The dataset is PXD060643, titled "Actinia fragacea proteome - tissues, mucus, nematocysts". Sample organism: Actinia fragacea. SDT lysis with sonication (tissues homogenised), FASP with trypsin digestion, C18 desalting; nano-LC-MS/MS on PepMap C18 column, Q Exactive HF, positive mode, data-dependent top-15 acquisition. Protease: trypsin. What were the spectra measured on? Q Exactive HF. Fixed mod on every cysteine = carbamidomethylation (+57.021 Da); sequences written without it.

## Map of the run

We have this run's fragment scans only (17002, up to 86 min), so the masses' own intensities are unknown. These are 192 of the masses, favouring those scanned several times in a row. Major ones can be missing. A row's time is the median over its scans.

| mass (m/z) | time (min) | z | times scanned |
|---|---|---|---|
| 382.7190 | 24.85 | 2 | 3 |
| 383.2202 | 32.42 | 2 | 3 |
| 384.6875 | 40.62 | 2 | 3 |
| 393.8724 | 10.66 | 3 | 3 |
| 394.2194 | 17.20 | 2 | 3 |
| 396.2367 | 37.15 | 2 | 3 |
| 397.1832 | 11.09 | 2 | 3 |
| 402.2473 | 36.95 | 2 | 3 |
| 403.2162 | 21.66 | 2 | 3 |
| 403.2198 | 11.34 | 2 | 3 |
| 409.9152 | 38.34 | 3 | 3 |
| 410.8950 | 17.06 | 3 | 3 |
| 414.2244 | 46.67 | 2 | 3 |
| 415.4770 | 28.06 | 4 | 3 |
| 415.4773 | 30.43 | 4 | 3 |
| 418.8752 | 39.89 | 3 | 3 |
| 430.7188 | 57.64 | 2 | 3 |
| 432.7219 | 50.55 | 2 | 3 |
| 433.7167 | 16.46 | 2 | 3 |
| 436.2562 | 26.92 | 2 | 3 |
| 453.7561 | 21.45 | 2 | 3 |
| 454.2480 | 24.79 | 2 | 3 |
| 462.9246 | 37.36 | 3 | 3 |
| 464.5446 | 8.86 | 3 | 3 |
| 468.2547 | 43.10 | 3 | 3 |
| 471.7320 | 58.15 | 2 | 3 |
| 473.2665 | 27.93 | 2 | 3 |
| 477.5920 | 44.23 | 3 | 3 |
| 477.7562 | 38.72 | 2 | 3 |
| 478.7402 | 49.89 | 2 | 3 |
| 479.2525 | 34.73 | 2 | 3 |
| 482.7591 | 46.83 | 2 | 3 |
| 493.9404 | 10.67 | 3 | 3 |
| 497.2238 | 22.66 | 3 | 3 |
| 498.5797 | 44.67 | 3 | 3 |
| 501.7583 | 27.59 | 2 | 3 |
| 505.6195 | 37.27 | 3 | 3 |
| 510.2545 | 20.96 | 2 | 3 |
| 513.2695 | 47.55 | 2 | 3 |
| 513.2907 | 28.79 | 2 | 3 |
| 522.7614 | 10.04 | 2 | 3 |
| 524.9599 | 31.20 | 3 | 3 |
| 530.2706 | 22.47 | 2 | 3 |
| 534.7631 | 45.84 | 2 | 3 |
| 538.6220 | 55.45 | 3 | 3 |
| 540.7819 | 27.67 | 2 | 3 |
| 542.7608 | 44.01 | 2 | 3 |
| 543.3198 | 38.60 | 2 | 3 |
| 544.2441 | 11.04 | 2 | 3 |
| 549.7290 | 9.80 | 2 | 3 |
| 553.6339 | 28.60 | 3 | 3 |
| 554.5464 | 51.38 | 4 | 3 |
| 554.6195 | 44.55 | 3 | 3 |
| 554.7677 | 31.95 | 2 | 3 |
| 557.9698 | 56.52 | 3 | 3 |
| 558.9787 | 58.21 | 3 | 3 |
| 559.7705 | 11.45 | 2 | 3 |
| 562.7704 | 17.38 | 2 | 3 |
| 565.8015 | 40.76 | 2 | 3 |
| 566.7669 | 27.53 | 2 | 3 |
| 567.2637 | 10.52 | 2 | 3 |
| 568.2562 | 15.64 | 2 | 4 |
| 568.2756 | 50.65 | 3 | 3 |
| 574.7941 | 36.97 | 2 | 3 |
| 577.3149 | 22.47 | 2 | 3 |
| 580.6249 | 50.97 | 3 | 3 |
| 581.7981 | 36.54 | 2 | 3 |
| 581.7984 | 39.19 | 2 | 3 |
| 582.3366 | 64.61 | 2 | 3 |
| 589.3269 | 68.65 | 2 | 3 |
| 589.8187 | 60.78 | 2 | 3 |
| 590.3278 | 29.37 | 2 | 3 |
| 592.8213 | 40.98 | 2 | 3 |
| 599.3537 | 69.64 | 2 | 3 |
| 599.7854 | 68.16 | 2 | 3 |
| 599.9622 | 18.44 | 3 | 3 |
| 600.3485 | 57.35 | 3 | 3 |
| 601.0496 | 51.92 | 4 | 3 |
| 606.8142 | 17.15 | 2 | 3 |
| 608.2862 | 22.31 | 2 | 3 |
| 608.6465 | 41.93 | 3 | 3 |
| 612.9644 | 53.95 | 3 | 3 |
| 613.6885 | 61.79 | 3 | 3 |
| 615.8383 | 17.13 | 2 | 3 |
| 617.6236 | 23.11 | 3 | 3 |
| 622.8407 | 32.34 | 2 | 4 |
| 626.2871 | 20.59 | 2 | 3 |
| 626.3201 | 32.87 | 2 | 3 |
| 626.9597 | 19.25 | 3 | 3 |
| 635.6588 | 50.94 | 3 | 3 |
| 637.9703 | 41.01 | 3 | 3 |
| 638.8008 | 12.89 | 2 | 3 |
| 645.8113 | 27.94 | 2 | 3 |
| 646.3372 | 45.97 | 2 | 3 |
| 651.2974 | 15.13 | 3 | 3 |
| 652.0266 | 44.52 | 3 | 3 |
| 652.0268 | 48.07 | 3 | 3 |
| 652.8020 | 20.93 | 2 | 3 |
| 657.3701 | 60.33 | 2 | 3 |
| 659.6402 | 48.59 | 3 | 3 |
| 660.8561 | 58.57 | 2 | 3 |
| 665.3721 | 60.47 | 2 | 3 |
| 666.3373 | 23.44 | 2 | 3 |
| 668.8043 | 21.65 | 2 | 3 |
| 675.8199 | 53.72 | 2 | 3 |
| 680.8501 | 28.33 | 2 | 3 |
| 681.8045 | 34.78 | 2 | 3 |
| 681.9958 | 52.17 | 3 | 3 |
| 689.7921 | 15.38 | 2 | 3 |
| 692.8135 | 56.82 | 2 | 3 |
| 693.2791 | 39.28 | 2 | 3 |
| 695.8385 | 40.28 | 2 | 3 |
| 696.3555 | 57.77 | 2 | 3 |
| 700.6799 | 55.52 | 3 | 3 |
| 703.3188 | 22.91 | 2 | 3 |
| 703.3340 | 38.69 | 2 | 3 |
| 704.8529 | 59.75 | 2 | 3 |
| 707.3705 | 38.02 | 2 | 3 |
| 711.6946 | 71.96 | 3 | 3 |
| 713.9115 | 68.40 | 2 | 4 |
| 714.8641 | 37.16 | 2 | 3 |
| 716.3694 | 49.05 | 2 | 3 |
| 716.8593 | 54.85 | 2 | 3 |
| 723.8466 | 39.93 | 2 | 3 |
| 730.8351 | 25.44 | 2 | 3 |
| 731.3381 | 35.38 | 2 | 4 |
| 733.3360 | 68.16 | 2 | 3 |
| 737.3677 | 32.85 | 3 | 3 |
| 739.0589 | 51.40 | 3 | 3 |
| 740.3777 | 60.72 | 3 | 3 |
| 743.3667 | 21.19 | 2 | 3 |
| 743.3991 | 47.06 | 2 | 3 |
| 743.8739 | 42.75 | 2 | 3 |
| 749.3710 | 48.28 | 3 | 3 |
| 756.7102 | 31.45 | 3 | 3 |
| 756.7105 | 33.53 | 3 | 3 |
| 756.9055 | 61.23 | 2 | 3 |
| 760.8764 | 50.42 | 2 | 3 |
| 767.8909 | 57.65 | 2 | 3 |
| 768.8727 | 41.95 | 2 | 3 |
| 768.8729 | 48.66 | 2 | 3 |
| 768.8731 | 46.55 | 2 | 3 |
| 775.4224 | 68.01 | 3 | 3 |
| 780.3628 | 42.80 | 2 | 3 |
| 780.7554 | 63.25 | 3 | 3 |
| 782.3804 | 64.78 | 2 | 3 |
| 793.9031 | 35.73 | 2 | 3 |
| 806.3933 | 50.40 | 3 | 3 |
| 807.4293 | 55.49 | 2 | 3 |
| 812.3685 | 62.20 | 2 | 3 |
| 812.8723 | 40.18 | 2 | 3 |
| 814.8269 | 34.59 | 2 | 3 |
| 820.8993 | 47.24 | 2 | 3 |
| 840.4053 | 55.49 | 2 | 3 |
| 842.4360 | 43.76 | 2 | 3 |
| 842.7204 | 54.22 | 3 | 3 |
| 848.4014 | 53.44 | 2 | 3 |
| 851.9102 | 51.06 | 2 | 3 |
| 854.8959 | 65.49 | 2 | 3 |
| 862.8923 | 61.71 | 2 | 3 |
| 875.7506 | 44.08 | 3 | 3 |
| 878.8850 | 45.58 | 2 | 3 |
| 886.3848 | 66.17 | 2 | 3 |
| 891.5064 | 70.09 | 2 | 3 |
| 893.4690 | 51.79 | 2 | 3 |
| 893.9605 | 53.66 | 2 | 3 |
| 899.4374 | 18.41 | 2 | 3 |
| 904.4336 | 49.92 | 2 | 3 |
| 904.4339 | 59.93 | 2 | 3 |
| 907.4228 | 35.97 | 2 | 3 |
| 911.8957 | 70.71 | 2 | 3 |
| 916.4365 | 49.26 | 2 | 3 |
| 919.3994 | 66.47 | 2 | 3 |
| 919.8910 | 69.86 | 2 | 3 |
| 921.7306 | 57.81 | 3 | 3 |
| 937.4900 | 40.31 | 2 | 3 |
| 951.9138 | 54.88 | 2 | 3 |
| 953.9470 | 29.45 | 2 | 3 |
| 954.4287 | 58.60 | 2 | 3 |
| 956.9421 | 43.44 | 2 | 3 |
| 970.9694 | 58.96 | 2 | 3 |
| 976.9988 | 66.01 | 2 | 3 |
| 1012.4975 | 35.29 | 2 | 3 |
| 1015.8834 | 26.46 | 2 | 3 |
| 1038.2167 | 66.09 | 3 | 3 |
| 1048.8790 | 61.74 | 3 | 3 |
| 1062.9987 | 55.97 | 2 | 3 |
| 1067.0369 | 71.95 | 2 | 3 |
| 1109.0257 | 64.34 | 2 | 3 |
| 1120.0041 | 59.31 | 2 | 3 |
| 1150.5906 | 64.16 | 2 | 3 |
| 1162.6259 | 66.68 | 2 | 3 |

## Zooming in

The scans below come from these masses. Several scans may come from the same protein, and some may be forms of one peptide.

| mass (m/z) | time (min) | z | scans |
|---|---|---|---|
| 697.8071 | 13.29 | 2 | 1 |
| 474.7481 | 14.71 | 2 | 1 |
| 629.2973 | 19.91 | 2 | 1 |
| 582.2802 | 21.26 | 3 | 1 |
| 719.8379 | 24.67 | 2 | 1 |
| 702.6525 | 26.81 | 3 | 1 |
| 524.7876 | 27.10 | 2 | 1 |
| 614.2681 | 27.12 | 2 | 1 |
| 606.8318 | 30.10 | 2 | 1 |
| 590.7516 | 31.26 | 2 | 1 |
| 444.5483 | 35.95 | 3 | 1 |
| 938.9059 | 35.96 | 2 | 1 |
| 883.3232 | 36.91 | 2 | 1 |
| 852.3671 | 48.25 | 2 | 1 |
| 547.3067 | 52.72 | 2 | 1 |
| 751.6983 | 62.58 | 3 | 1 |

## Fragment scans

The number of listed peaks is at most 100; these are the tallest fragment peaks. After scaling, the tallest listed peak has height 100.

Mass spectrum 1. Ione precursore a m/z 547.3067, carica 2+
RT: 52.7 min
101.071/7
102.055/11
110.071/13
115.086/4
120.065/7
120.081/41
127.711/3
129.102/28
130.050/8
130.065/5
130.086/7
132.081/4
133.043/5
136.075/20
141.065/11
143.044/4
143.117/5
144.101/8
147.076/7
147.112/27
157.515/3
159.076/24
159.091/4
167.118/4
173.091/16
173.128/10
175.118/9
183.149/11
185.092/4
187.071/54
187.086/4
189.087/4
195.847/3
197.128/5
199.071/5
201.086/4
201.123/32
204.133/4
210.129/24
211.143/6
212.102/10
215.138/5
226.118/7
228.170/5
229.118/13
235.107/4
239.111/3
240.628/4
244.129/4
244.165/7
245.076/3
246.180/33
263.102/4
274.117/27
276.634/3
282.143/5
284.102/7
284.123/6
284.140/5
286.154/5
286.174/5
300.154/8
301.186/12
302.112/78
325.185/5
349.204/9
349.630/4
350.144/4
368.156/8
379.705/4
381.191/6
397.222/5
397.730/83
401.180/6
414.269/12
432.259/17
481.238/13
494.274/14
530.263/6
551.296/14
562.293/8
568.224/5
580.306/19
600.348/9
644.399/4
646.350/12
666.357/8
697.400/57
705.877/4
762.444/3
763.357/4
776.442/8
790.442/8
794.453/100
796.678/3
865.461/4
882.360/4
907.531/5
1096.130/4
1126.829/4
What each peak is:
immonium E: 102.055
y_1-H2O+: 129.102
y_1-NH3+: 130.086
y_1+: 147.112
a_2+: 159.076
immonium W: 159.091
b_2+: 187.071
y_2+: 244.165
b_3-H2O+: 282.143
b_3+: 300.154
y_3+: 301.186
y_6++: 349.204
PPW internal: 381.191
PWL internal: 397.222
y_7++: 397.730
y_4+: 414.269
LPPW internal: 494.274
PPWLG internal: 551.296
y_5+: 600.348
y_6+: 697.400
y_7+: 794.453
y_8+: 907.531
Putative peptide: GELPPWLGPK [99%]
From: Uncharacterized protein LOC116303982 (LOC116303982, A0A6P8IRA4, Actinia tenebrosa)

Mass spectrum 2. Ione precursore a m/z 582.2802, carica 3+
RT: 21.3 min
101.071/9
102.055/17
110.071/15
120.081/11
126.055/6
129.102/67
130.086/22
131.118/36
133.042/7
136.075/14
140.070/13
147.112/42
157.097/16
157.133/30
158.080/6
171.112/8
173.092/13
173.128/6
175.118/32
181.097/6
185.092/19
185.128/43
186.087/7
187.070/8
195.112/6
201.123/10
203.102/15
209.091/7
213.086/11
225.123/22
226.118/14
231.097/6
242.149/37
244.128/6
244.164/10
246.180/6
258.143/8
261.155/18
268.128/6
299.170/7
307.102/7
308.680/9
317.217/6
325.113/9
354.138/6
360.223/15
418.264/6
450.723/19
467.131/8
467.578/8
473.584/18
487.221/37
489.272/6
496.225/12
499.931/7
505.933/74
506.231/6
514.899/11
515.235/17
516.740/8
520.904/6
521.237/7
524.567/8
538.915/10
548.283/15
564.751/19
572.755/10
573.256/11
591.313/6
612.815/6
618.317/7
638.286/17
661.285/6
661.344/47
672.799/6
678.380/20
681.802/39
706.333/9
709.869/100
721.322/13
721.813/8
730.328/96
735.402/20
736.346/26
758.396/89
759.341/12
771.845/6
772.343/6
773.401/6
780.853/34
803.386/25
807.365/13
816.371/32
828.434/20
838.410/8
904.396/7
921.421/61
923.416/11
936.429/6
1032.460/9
What each peak is:
immonium E: 102.055
immonium H: 110.071
immonium F: 120.081
a_2+: 157.133
y_1+: 175.118
b_2+: 185.128
y_8-H2O++: 487.221
y_8++: 496.225
y_13+++: 520.904
y_13+++ isotope: 521.237
y_9++: 564.751
y_10++: 638.286
y_11-H2O++: 672.799
y_11++: 681.802
y_12-H2O++: 721.322
y_12-NH3++: 721.813
y_12++: 730.328
y_13-H2O++: 771.845
y_13-NH3++: 772.343
y_13++: 780.853
y_14-H2O++: 807.365
y_14++: 816.371
Putative peptide: IATPSFHASEEDRER [99%]
From: Trichohyalin-like isoform X1 (LOC116302387, A0A6P8IMB6, Actinia tenebrosa)

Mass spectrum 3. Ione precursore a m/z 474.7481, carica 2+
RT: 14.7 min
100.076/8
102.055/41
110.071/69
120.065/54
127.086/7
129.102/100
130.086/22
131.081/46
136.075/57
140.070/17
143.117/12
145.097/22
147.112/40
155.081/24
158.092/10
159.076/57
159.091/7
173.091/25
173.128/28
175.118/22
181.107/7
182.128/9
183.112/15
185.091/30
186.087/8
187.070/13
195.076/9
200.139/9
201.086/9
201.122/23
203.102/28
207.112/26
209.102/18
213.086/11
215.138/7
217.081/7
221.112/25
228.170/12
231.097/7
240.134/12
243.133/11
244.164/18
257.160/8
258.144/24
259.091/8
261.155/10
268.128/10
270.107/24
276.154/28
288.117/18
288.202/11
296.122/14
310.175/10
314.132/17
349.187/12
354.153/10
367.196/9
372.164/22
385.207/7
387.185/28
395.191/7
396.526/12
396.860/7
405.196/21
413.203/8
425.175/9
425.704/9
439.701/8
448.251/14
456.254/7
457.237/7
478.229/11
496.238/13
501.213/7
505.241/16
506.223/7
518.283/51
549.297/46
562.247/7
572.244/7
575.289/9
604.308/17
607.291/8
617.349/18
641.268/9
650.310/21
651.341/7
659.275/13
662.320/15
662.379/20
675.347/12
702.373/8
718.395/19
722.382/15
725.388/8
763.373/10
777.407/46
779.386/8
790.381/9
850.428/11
What each peak is:
a_1+: 102.055
y_1-H2O+: 129.102
y_1-NH3+: 130.086
y_1+: 147.112
a_2+: 203.102
b_2-H2O+: 213.086
b_2+: 231.097
y_2-H2O+: 258.144
y_2+: 276.154
b_3-H2O+: 314.132
y_3-H2O+: 387.185
y_3+: 405.196
b_4-H2O+: 413.203
y_4+: 518.283
y_5+: 617.349
y_6+: 718.395
Putative peptide: ETTVIEEK [95%]
From: Trichohyalin-like isoform X1 (LOC116302387, A0A6P8IMB6, Actinia tenebrosa)

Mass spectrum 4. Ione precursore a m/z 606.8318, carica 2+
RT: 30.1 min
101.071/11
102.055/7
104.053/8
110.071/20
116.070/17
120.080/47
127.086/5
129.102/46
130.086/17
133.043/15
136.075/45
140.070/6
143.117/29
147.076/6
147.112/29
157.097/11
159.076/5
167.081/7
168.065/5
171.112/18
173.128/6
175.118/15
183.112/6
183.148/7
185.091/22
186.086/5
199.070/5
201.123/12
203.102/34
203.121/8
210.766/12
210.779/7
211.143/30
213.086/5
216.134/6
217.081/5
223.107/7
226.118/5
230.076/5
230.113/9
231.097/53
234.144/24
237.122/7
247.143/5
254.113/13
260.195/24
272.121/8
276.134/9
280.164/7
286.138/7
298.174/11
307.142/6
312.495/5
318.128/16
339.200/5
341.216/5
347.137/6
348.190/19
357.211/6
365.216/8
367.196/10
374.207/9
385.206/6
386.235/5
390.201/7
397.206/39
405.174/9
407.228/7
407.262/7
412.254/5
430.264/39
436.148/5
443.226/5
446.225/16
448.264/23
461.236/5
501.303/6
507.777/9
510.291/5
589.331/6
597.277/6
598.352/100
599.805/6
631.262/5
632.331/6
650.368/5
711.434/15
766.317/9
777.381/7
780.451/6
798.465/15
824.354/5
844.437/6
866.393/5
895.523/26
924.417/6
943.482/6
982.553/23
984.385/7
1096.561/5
What each peak is:
immonium E: 102.055
y_1-H2O+: 129.102
y_1-NH3+: 130.086
y_1+: 147.112
a_2+: 203.102
b_2-H2O+: 213.086
y_2-H2O+: 216.134
b_2+: 231.097
y_2+: 234.144
SPS-H2O internal: 254.113
SPS internal: 272.121
PSL-H2O internal: 280.164
PSL internal: 298.174
b_3+: 318.128
PAPV internal: 365.216
SPSL internal: 385.206
y_4-H2O+: 412.254
y_4+: 430.264
y_9++: 448.264
y_5+: 501.303
y_6+: 598.352
y_7+: 711.434
y_8-H2O+: 780.451
y_8+: 798.465
y_9+: 895.523
y_10+: 982.553
Putative peptide: TESPSLPAPVSK [90%]
From: Trichohyalin-like isoform X1 (LOC116302387, A0A6P8IMB6, Actinia tenebrosa)

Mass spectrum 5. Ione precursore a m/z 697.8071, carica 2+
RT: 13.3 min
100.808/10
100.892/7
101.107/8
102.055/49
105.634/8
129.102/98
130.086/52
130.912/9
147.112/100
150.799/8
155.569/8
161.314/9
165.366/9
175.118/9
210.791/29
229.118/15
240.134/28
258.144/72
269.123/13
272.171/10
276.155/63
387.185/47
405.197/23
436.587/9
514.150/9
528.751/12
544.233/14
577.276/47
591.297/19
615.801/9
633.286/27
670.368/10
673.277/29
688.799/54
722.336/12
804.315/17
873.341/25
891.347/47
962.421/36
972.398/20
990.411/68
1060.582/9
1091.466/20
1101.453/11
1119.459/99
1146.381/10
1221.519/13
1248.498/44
What each peak is:
immonium K: 101.107
a_1+: 102.055
y_1-H2O+: 129.102
y_1-NH3+: 130.086
y_1+: 147.112
VE internal: 229.118
y_2-H2O+: 258.144
b_2-NH3+: 269.123
y_2+: 276.155
y_3-H2O+: 387.185
y_3+: 405.197
b_4+: 544.233
y_5+: 591.297
y_10++: 633.286
b_5+: 673.277
parent-H2O++: 688.799
y_6+: 722.336
b_6+: 804.315
b_7-H2O+: 873.341
b_7+: 891.347
a_8+: 962.421
b_8-H2O+: 972.398
b_8+: 990.411
a_9+: 1091.466
b_9-H2O+: 1101.453
b_9+: 1119.459
b_10+: 1248.498
Putative peptide: EREEEMSVEEK [99%]
From: Trichohyalin-like isoform X1 (LOC116302387, A0A6P8IMB6, Actinia tenebrosa)

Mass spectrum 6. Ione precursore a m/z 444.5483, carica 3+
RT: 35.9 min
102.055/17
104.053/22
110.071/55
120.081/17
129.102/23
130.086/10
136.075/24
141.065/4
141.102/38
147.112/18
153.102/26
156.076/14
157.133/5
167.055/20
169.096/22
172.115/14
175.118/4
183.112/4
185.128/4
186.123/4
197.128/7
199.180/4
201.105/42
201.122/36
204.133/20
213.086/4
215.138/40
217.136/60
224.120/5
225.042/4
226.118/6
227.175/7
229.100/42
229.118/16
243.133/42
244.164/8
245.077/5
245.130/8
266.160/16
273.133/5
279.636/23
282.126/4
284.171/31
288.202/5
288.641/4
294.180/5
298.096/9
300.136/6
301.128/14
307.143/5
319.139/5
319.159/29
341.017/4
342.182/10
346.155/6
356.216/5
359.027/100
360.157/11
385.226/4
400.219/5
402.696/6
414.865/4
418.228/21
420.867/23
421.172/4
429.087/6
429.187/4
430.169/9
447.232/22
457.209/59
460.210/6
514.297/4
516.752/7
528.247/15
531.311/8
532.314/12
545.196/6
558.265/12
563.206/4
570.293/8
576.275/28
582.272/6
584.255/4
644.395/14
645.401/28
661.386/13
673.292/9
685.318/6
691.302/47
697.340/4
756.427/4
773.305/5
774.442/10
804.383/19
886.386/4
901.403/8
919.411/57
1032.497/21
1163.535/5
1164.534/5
What each peak is:
immonium E: 102.055
immonium M: 104.053
immonium H: 110.071
y_1-H2O+: 129.102
y_1-NH3+: 130.086
immonium Y: 136.075
a_2+: 141.102
y_1+: 147.112
b_2+: 169.096
y_3++: 224.120
y_2-H2O+: 266.160
y_4-H2O++: 279.636
b_3-H2O+: 282.126
y_2+: 284.171
y_4++: 288.641
b_3+: 300.136
PMI internal: 342.182
y_5++: 346.155
MID internal: 360.157
y_6++: 402.696
y_10+++: 420.867
EYH internal: 430.169
y_3+: 447.232
PMID internal: 457.209
y_7++: 460.210
y_8++: 516.752
b_5+: 528.247
DEYH internal: 545.196
y_4-H2O+: 558.265
PMIDI internal: 570.293
y_4+: 576.275
y_9++: 582.272
b_10-H2O++: 584.255
y_5-H2O+: 673.292
PMIDID internal: 685.318
y_5+: 691.302
y_6+: 804.383
y_7-H2O+: 901.403
y_7+: 919.411
y_8+: 1032.497
y_9+: 1163.535
y_9+ isotope: 1164.534
Putative peptide: APMIDIDEYHK [99%]
From: Trichohyalin-like isoform X1 (LOC116302387, A0A6P8IMB6, Actinia tenebrosa)

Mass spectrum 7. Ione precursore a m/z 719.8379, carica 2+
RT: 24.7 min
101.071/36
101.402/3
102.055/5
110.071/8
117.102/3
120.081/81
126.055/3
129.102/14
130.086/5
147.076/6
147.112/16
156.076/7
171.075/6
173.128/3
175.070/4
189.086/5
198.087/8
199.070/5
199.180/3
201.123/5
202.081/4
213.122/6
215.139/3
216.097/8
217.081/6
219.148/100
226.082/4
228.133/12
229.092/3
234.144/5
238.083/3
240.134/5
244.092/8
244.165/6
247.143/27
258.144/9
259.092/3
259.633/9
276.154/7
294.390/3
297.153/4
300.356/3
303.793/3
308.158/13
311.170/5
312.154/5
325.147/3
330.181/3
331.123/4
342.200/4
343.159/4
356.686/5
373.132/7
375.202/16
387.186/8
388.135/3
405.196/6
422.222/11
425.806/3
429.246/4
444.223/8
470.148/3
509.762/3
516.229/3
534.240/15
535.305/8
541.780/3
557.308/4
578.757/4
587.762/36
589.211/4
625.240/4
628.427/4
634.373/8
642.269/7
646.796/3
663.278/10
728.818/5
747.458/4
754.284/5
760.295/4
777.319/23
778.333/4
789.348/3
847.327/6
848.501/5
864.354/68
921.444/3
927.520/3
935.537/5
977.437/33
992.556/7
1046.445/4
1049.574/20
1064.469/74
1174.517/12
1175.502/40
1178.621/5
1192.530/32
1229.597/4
What each peak is:
immonium Q: 101.071
immonium E: 102.055
immonium F: 120.081
y_1-H2O+: 129.102
y_1-NH3+: 130.086
y_1+: 147.112
SL-CO internal: 173.128
QS-H2O internal: 198.087
SL internal: 201.123
SN internal: 202.081
QS internal: 216.097
a_2+: 219.148
NE-H2O internal: 226.082
VQ internal: 228.133
NE internal: 244.092
b_2+: 247.143
y_2-H2O+: 258.144
EE internal: 259.092
y_2+: 276.154
SNE internal: 331.123
NEE internal: 373.132
b_3+: 375.202
y_3-H2O+: 387.186
EEE internal: 388.135
y_3+: 405.196
b_4-H2O+: 444.223
y_4-H2O+: 516.229
y_4+: 534.240
b_5-H2O+: 557.308
y_10-H2O++: 587.762
y_5+: 663.278
y_6-NH3+: 760.295
y_6+: 777.319
y_7-NH3+: 847.327
y_7+: 864.354
y_8+: 977.437
y_9+: 1064.469
y_10-H2O+: 1174.517
y_10-NH3+: 1175.502
y_10+: 1192.530
Putative peptide: FVQSLSNEEEEK [99%]
From: Trichohyalin-like isoform X1 (LOC116302387, A0A6P8IMB6, Actinia tenebrosa)

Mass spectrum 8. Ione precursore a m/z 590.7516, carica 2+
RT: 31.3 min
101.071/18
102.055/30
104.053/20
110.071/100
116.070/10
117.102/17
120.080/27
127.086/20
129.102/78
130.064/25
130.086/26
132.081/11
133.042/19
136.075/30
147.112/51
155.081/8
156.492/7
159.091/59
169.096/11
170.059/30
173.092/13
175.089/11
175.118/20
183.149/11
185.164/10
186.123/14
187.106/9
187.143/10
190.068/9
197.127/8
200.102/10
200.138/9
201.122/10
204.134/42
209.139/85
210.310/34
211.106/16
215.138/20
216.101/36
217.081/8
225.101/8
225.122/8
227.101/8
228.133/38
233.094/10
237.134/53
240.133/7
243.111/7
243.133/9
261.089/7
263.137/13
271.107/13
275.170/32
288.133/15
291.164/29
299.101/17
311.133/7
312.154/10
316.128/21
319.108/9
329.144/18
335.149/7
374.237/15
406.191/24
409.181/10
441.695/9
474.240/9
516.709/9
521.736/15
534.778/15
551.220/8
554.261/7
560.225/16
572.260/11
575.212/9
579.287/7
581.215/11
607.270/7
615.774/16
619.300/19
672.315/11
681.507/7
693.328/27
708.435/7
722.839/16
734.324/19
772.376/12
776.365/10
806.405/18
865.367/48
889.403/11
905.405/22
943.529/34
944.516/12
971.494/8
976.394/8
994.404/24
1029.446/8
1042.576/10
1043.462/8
What each peak is:
immonium E: 102.055
immonium M: 104.053
y_1-H2O+: 129.102
y_1-NH3+: 130.086
y_1+: 147.112
immonium W: 159.091
y_2-H2O+: 186.123
y_2-NH3+: 187.106
y_2+: 204.134
a_2+: 288.133
y_3+: 291.164
b_2+: 316.128
DNV internal: 329.144
y_4+: 406.191
y_6+: 619.300
y_7+: 734.324
y_8+: 865.367
y_9-H2O+: 976.394
y_9+: 994.404
Putative peptide: WEMDNVDSGK [99%]
From: Trichohyalin-like isoform X1 (LOC116302387, A0A6P8IMB6, Actinia tenebrosa)
Probably mixed in: HVGDLGNIVAGK/2 at m/z 590.33, with b_2+ 237.134, y_3+ 275.170, y_4+ 374.237, b_4+ 409.181, b_6+ 579.287, b_7+ 693.328, b_8+ 806.405, y_11+ 1042.576

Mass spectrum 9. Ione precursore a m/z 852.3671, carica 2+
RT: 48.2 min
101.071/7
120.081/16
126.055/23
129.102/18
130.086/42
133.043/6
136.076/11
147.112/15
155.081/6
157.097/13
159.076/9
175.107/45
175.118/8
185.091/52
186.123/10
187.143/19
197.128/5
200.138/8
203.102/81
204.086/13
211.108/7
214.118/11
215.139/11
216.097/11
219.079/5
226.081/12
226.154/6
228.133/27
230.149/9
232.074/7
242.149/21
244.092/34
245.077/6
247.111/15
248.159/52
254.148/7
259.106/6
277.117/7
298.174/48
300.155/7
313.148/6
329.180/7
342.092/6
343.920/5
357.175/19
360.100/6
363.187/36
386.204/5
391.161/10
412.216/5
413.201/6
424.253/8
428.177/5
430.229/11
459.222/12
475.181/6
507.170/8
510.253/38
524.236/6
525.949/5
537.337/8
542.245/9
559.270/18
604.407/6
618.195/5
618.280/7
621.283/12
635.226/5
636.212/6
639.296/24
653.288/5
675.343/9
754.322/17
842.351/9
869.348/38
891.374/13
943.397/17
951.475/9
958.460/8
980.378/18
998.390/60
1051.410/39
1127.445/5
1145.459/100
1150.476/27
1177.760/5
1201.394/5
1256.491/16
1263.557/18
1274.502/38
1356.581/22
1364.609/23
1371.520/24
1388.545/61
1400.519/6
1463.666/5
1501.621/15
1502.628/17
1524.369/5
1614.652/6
What each peak is:
immonium F: 120.081
y_1-H2O+: 129.102
y_1-NH3+: 130.086
y_1+: 147.112
a_2+: 175.107
b_2-H2O+: 185.091
TI-CO internal: 187.143
TI-H2O internal: 197.128
IN-CO internal: 200.138
b_2+: 203.102
TI internal: 215.139
NE-CO internal: 216.097
NE-H2O internal: 226.081
IN internal: 228.133
y_2-H2O+: 230.149
NE internal: 244.092
ED internal: 245.077
y_2+: 248.159
EF-H2O internal: 259.106
EF internal: 277.117
b_3-H2O+: 298.174
TIN internal: 329.180
EDD-H2O internal: 342.092
INE internal: 357.175
EDD internal: 360.100
y_3+: 363.187
NEF internal: 391.161
b_4-H2O+: 412.216
b_4-NH3+: 413.201
b_4+: 430.229
FEDD internal: 507.170
y_4+: 510.253
b_5-NH3+: 542.245
b_5+: 559.270
y_5-H2O+: 621.283
y_5+: 639.296
y_6+: 754.322
y_7+: 869.348
y_8-H2O+: 980.378
y_8+: 998.390
y_9-H2O+: 1127.445
y_9+: 1145.459
y_10-H2O+: 1256.491
y_10+: 1274.502
y_11-NH3+: 1371.520
y_11+: 1388.545
y_12+: 1501.621
y_12+ isotope: 1502.628
Putative peptide: TTINEFEDDEFDTK [99%]
From: Trichohyalin-like isoform X1 (LOC116302387, A0A6P8IMB6, Actinia tenebrosa)

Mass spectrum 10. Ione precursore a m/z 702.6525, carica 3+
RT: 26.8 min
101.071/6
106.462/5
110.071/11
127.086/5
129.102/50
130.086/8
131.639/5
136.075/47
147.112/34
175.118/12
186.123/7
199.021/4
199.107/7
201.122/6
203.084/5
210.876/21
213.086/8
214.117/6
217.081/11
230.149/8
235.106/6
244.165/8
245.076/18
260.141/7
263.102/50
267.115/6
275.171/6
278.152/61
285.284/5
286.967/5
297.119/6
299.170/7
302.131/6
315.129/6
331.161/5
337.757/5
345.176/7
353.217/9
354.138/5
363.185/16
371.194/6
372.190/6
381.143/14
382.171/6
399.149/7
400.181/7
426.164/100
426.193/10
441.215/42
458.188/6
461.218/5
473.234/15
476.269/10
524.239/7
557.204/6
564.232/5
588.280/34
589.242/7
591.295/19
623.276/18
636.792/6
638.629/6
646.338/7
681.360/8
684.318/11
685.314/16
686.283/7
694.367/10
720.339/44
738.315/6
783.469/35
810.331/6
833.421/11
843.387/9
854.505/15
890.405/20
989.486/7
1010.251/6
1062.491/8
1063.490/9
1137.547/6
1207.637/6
What each peak is:
y_1-H2O+: 129.102
y_1-NH3+: 130.086
y_1+: 147.112
b_2+: 230.149
b_3+: 345.176
y_3+: 363.185
KDGA internal: 372.190
PDTGS internal: 458.188
b_5+: 473.234
y_4+: 476.269
y_5+: 591.295
y_11-H2O++: 623.276
b_7+: 685.314
y_6+: 720.339
y_7+: 833.421
b_9+: 843.387
y_9+: 1062.491
y_9+ isotope: 1063.490
Putative peptide: TKDGAPDTGSNDNIEDLSEK [99%]
From: Trichohyalin-like isoform X1 (LOC116302387, A0A6P8IMB6, Actinia tenebrosa)

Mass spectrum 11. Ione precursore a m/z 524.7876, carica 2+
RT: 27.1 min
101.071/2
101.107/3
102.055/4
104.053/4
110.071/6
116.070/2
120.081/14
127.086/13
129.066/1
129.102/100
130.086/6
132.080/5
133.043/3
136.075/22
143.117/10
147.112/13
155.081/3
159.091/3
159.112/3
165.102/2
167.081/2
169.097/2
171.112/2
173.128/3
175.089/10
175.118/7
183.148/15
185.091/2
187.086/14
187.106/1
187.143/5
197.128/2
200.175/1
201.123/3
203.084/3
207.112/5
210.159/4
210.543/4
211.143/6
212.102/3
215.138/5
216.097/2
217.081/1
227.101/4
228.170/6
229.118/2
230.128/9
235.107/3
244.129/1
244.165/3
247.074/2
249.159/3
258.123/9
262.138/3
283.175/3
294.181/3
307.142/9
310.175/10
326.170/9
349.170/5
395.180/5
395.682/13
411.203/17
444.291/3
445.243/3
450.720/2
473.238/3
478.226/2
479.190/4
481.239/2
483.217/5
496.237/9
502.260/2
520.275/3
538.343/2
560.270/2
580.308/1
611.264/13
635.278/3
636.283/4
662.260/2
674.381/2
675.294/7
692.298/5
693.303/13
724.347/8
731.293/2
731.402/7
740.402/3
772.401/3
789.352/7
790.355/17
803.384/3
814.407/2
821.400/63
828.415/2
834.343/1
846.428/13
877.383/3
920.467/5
What each peak is:
a_1+: 101.107
immonium F: 120.081
y_1-H2O+: 129.102
y_1-NH3+: 130.086
y_1+: 147.112
a_2+: 200.175
b_2-H2O+: 210.159
b_2-NH3+: 211.143
b_2+: 228.170
y_2-H2O+: 244.129
y_2+: 262.138
PLD internal: 326.170
y_3+: 349.170
y_7++: 411.203
PLDF internal: 473.238
y_4-H2O+: 478.226
y_4+: 496.237
PLDFS internal: 560.270
y_5+: 611.264
PLDFSD internal: 675.294
y_6+: 724.347
y_7-H2O+: 803.384
y_7+: 821.400
y_8+: 920.467
Putative peptide: KVPLDFSDK [99%]
From: Trichohyalin-like isoform X1 (LOC116302387, A0A6P8IMB6, Actinia tenebrosa)
Probably mixed in: AWPGGVGDCK/2 at m/z 523.74, with b_2+ 258.123, y_2+ 307.142, y_4+ 479.190, y_6+ 635.278, y_7+ 692.298, y_8+ 789.352

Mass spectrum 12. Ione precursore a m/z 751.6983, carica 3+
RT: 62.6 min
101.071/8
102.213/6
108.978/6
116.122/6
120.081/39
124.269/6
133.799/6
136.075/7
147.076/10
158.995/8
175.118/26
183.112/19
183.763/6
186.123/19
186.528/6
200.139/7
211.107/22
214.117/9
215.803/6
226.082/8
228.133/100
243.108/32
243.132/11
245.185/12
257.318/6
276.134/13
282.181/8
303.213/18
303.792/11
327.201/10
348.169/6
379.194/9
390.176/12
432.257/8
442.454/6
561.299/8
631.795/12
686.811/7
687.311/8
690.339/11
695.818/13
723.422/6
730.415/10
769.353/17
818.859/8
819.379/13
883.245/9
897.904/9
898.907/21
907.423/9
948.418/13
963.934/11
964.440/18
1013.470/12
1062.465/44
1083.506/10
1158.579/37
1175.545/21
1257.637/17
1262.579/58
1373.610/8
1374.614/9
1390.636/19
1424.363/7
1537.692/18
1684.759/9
What each peak is:
immonium Q: 101.071
immonium F: 120.081
y_1+: 175.118
NV-CO internal: 186.123
a_2+: 200.139
b_2-NH3+: 211.107
NV internal: 214.117
b_2+: 228.133
NQ internal: 243.108
QF internal: 276.134
y_2+: 303.213
b_3+: 327.201
NQF internal: 390.176
y_3+: 432.257
y_4+: 561.299
y_10++: 631.795
y_11-H2O++: 686.811
y_11-NH3++: 687.311
y_5+: 690.339
y_11++: 695.818
y_12++: 769.353
y_6+: 819.379
y_14-H2O++: 897.904
y_7+: 948.418
y_15++: 963.934
y_15++ isotope: 964.440
y_16++: 1013.470
y_8+: 1062.465
y_9+: 1175.545
y_10+: 1262.579
y_11-NH3+: 1373.610
y_11-NH3+ isotope: 1374.614
y_11+: 1390.636
y_12+: 1537.692
y_13+: 1684.759
Putative peptide: LNVNQFFQSLNEEEEEKR [99%]
From: Trichohyalin-like isoform X1 (LOC116302387, A0A6P8IMB6, Actinia tenebrosa)

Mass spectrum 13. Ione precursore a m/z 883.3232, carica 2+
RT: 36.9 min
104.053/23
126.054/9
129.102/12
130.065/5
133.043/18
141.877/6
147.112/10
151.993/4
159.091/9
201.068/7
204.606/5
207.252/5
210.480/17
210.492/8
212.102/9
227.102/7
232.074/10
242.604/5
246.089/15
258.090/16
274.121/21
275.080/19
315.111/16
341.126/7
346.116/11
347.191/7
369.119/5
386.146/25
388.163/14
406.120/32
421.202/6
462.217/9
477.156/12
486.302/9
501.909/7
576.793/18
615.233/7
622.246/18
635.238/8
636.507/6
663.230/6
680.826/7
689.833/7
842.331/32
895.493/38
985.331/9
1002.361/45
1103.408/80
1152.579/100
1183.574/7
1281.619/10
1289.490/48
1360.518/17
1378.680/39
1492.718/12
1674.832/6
What each peak is:
immonium M: 104.053
y_1-H2O+: 129.102
immonium C(cam): 133.043
y_1+: 147.112
immonium W: 159.091
CA internal: 232.074
b_2+: 246.089
NC internal: 275.080
NCA internal: 346.116
y_3+: 347.191
b_3+: 406.120
y_4+: 462.217
b_4+: 477.156
y_5+: 622.246
a_5+: 635.238
b_5+: 663.230
y_7+: 842.331
y_8-NH3+: 985.331
y_8+: 1002.361
y_9+: 1103.408
y_10+: 1289.490
y_11+: 1360.518
Putative peptide: MNCAWTCGYCDAEK [99%]
From: Chymotrypsin-like elastase family member 2A (LOC116308478, A0A6P8JAL1, Actinia tenebrosa)

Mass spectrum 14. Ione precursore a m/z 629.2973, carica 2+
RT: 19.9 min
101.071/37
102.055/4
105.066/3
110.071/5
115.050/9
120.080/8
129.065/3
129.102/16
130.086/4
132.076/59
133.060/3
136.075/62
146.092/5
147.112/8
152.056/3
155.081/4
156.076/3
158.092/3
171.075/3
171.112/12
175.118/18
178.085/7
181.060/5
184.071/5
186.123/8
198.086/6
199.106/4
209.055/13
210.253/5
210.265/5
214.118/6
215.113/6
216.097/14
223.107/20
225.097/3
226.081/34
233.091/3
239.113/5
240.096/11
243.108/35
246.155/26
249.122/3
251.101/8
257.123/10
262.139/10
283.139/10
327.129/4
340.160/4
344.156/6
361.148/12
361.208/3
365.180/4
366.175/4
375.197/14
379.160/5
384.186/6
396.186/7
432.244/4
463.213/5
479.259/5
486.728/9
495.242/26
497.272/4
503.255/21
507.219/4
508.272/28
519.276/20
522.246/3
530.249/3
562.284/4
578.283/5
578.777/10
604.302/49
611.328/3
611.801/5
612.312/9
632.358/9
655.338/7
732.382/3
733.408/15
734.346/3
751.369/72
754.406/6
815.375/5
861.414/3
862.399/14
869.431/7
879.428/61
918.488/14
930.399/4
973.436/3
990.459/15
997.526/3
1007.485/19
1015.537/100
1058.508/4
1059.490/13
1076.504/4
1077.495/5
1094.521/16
What each peak is:
immonium Q: 101.071
immonium E: 102.055
immonium F: 120.080
immonium Y: 136.075
y_1-NH3+: 158.092
y_1+: 175.118
a_2+: 223.107
b_2-H2O+: 233.091
y_2+: 246.155
b_2+: 251.101
SQQ internal: 344.156
b_3-H2O+: 361.148
y_3+: 375.197
b_3+: 379.160
y_8-H2O++: 495.242
y_4+: 503.255
b_4+: 507.219
y_5+: 604.302
y_6-NH3+: 734.346
y_6+: 751.369
y_7-H2O+: 861.414
y_7-NH3+: 862.399
y_7+: 879.428
y_8-NH3+: 990.459
y_8+: 1007.485
y_9-H2O+: 1076.504
y_9-NH3+: 1077.495
y_9+: 1094.521
Putative peptide: YSQQFTQEAR [99%]
From: Trichohyalin-like isoform X1 (LOC116302387, A0A6P8IMB6, Actinia tenebrosa)
Probably mixed in: NQPGQTISAVDK/2 at m/z 629.33, with y_1+ 147.112, b_2+ 243.108, y_2+ 262.139, b_3+ 340.160, y_3+ 361.208, y_4+ 432.244, y_5+ 519.276, y_6+ 632.358, y_7+ 733.408, y_9+ 918.488, y_10+ 1015.537

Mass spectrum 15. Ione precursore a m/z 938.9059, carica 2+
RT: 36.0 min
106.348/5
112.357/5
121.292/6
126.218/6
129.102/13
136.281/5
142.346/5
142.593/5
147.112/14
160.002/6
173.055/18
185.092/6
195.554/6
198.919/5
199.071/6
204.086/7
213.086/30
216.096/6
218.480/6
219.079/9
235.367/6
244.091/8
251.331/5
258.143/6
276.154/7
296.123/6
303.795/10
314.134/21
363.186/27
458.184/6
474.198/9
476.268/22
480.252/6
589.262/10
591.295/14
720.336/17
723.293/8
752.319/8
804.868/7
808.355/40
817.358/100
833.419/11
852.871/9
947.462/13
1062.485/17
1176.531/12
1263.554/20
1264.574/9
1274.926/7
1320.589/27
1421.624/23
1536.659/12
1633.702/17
Against scan 10, the neutral mass is about 229.14 Da lighter. Shared peaks include scan 10's y_1+, y_3+, y_4+, y_5+, y_6+, y_7+ and y_9+. Moved by the same mass: scan 10's b_5+ to 244.091 (b_3+ here).
What each peak is:
y_1-H2O+: 129.102
y_1+: 147.112
b_2+: 173.055
PD-CO internal: 185.092
PD internal: 213.086
a_3+: 216.096
b_3+: 244.091
y_2-H2O+: 258.143
y_2+: 276.154
PDT-H2O internal: 296.123
PDT internal: 314.134
y_3+: 363.186
PDTGS internal: 458.184
y_4+: 476.268
y_5+: 591.295
y_6+: 720.336
y_15-H2O++: 808.355
y_15++: 817.358
y_7+: 833.419
y_16++: 852.871
y_8+: 947.462
y_9+: 1062.485
y_10+: 1176.531
y_11+: 1263.554
y_12+: 1320.589
y_13+: 1421.624
y_14+: 1536.659
y_15+: 1633.702
Putative peptide: DGAPDTGSNDNIEDLSEK [99%]
From: Trichohyalin-like isoform X1 (LOC116302387, A0A6P8IMB6, Actinia tenebrosa)

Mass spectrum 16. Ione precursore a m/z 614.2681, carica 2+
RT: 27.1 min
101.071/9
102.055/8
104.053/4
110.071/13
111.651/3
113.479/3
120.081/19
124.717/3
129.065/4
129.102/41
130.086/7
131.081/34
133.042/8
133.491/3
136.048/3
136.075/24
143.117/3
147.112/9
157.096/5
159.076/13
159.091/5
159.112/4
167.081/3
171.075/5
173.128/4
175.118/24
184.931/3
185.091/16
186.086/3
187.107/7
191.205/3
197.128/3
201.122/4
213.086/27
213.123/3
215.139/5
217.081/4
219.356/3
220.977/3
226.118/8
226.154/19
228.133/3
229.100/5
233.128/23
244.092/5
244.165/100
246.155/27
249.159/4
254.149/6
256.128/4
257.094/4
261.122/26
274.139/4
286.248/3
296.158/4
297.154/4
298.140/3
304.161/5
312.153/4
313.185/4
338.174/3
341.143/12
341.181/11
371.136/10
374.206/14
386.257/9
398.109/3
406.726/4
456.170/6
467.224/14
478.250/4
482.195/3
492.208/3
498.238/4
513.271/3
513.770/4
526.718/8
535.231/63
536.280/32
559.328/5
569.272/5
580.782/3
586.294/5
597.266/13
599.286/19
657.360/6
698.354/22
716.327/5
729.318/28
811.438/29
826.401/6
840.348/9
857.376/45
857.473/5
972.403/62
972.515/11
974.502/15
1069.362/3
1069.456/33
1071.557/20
What each peak is:
immonium Q: 101.071
immonium E: 102.055
immonium F: 120.081
a_2+: 131.081
immonium Y: 136.075
b_2+: 159.076
y_1+: 175.118
a_3+: 228.133
b_3+: 256.128
y_2+: 304.161
PDQ internal: 341.143
PDQD internal: 456.170
y_3+: 467.224
y_8-NH3++: 526.718
y_8++: 535.231
y_4-NH3+: 597.266
y_5+: 729.318
y_6-NH3+: 840.348
y_6+: 857.376
y_7+: 972.403
y_8+: 1069.456
Putative peptide: SAPDQDFYER [99%]
From: Trichohyalin-like isoform X1 (LOC116302387, A0A6P8IMB6, Actinia tenebrosa)

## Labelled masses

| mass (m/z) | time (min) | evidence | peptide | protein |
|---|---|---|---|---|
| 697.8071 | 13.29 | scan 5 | EREEEMSVEEK | Trichohyalin-like isoform X1 (A0A6P8IMB6) |
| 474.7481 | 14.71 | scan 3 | ETTVIEEK | Trichohyalin-like isoform X1 (A0A6P8IMB6) |
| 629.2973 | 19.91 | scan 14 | YSQQFTQEAR | Trichohyalin-like isoform X1 (A0A6P8IMB6) |
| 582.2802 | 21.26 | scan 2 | IATPSFHASEEDRER | Trichohyalin-like isoform X1 (A0A6P8IMB6) |
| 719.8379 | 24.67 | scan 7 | FVQSLSNEEEEK | Trichohyalin-like isoform X1 (A0A6P8IMB6) |
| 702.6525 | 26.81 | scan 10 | TKDGAPDTGSNDNIEDLSEK | Trichohyalin-like isoform X1 (A0A6P8IMB6) |
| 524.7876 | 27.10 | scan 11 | KVPLDFSDK | Trichohyalin-like isoform X1 (A0A6P8IMB6) |
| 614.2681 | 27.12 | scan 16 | SAPDQDFYER | Trichohyalin-like isoform X1 (A0A6P8IMB6) |
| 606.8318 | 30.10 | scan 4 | TESPSLPAPVSK | Trichohyalin-like isoform X1 (A0A6P8IMB6) |
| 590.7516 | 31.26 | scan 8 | WEMDNVDSGK | Trichohyalin-like isoform X1 (A0A6P8IMB6) |
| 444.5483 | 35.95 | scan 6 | APMIDIDEYHK | Trichohyalin-like isoform X1 (A0A6P8IMB6) |
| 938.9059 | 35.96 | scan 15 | DGAPDTGSNDNIEDLSEK | Trichohyalin-like isoform X1 (A0A6P8IMB6) |
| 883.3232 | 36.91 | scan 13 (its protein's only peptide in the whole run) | MNCAWTCGYCDAEK | Chymotrypsin-like elastase family member 2A (A0A6P8JAL1) (rests on one peptide) |
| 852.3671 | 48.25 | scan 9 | TTINEFEDDEFDTK | Trichohyalin-like isoform X1 (A0A6P8IMB6) |
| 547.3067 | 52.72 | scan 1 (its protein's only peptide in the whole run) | GELPPWLGPK | Uncharacterized protein LOC116303982 (A0A6P8IRA4) (rests on one peptide) |
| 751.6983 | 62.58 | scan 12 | LNVNQFFQSLNEEEEEKR | Trichohyalin-like isoform X1 (A0A6P8IMB6) |

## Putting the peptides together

- Scans 2, 3, 4, 5, 6, 7, 8, 9, 10, 11, 12, 14, 15 and 16: 14 peptides of Trichohyalin-like isoform X1 (LOC116302387, A0A6P8IMB6, Actinia tenebrosa). These scans cover residues 288-296, 768-777, 835-846, 906-925, 992-1002, 1216-1230, 1264-1277, 2044-2053, 2082-2093, 2170-2180, 2299-2316, 2488-2497 and 2538-2545 of its 2645 residues.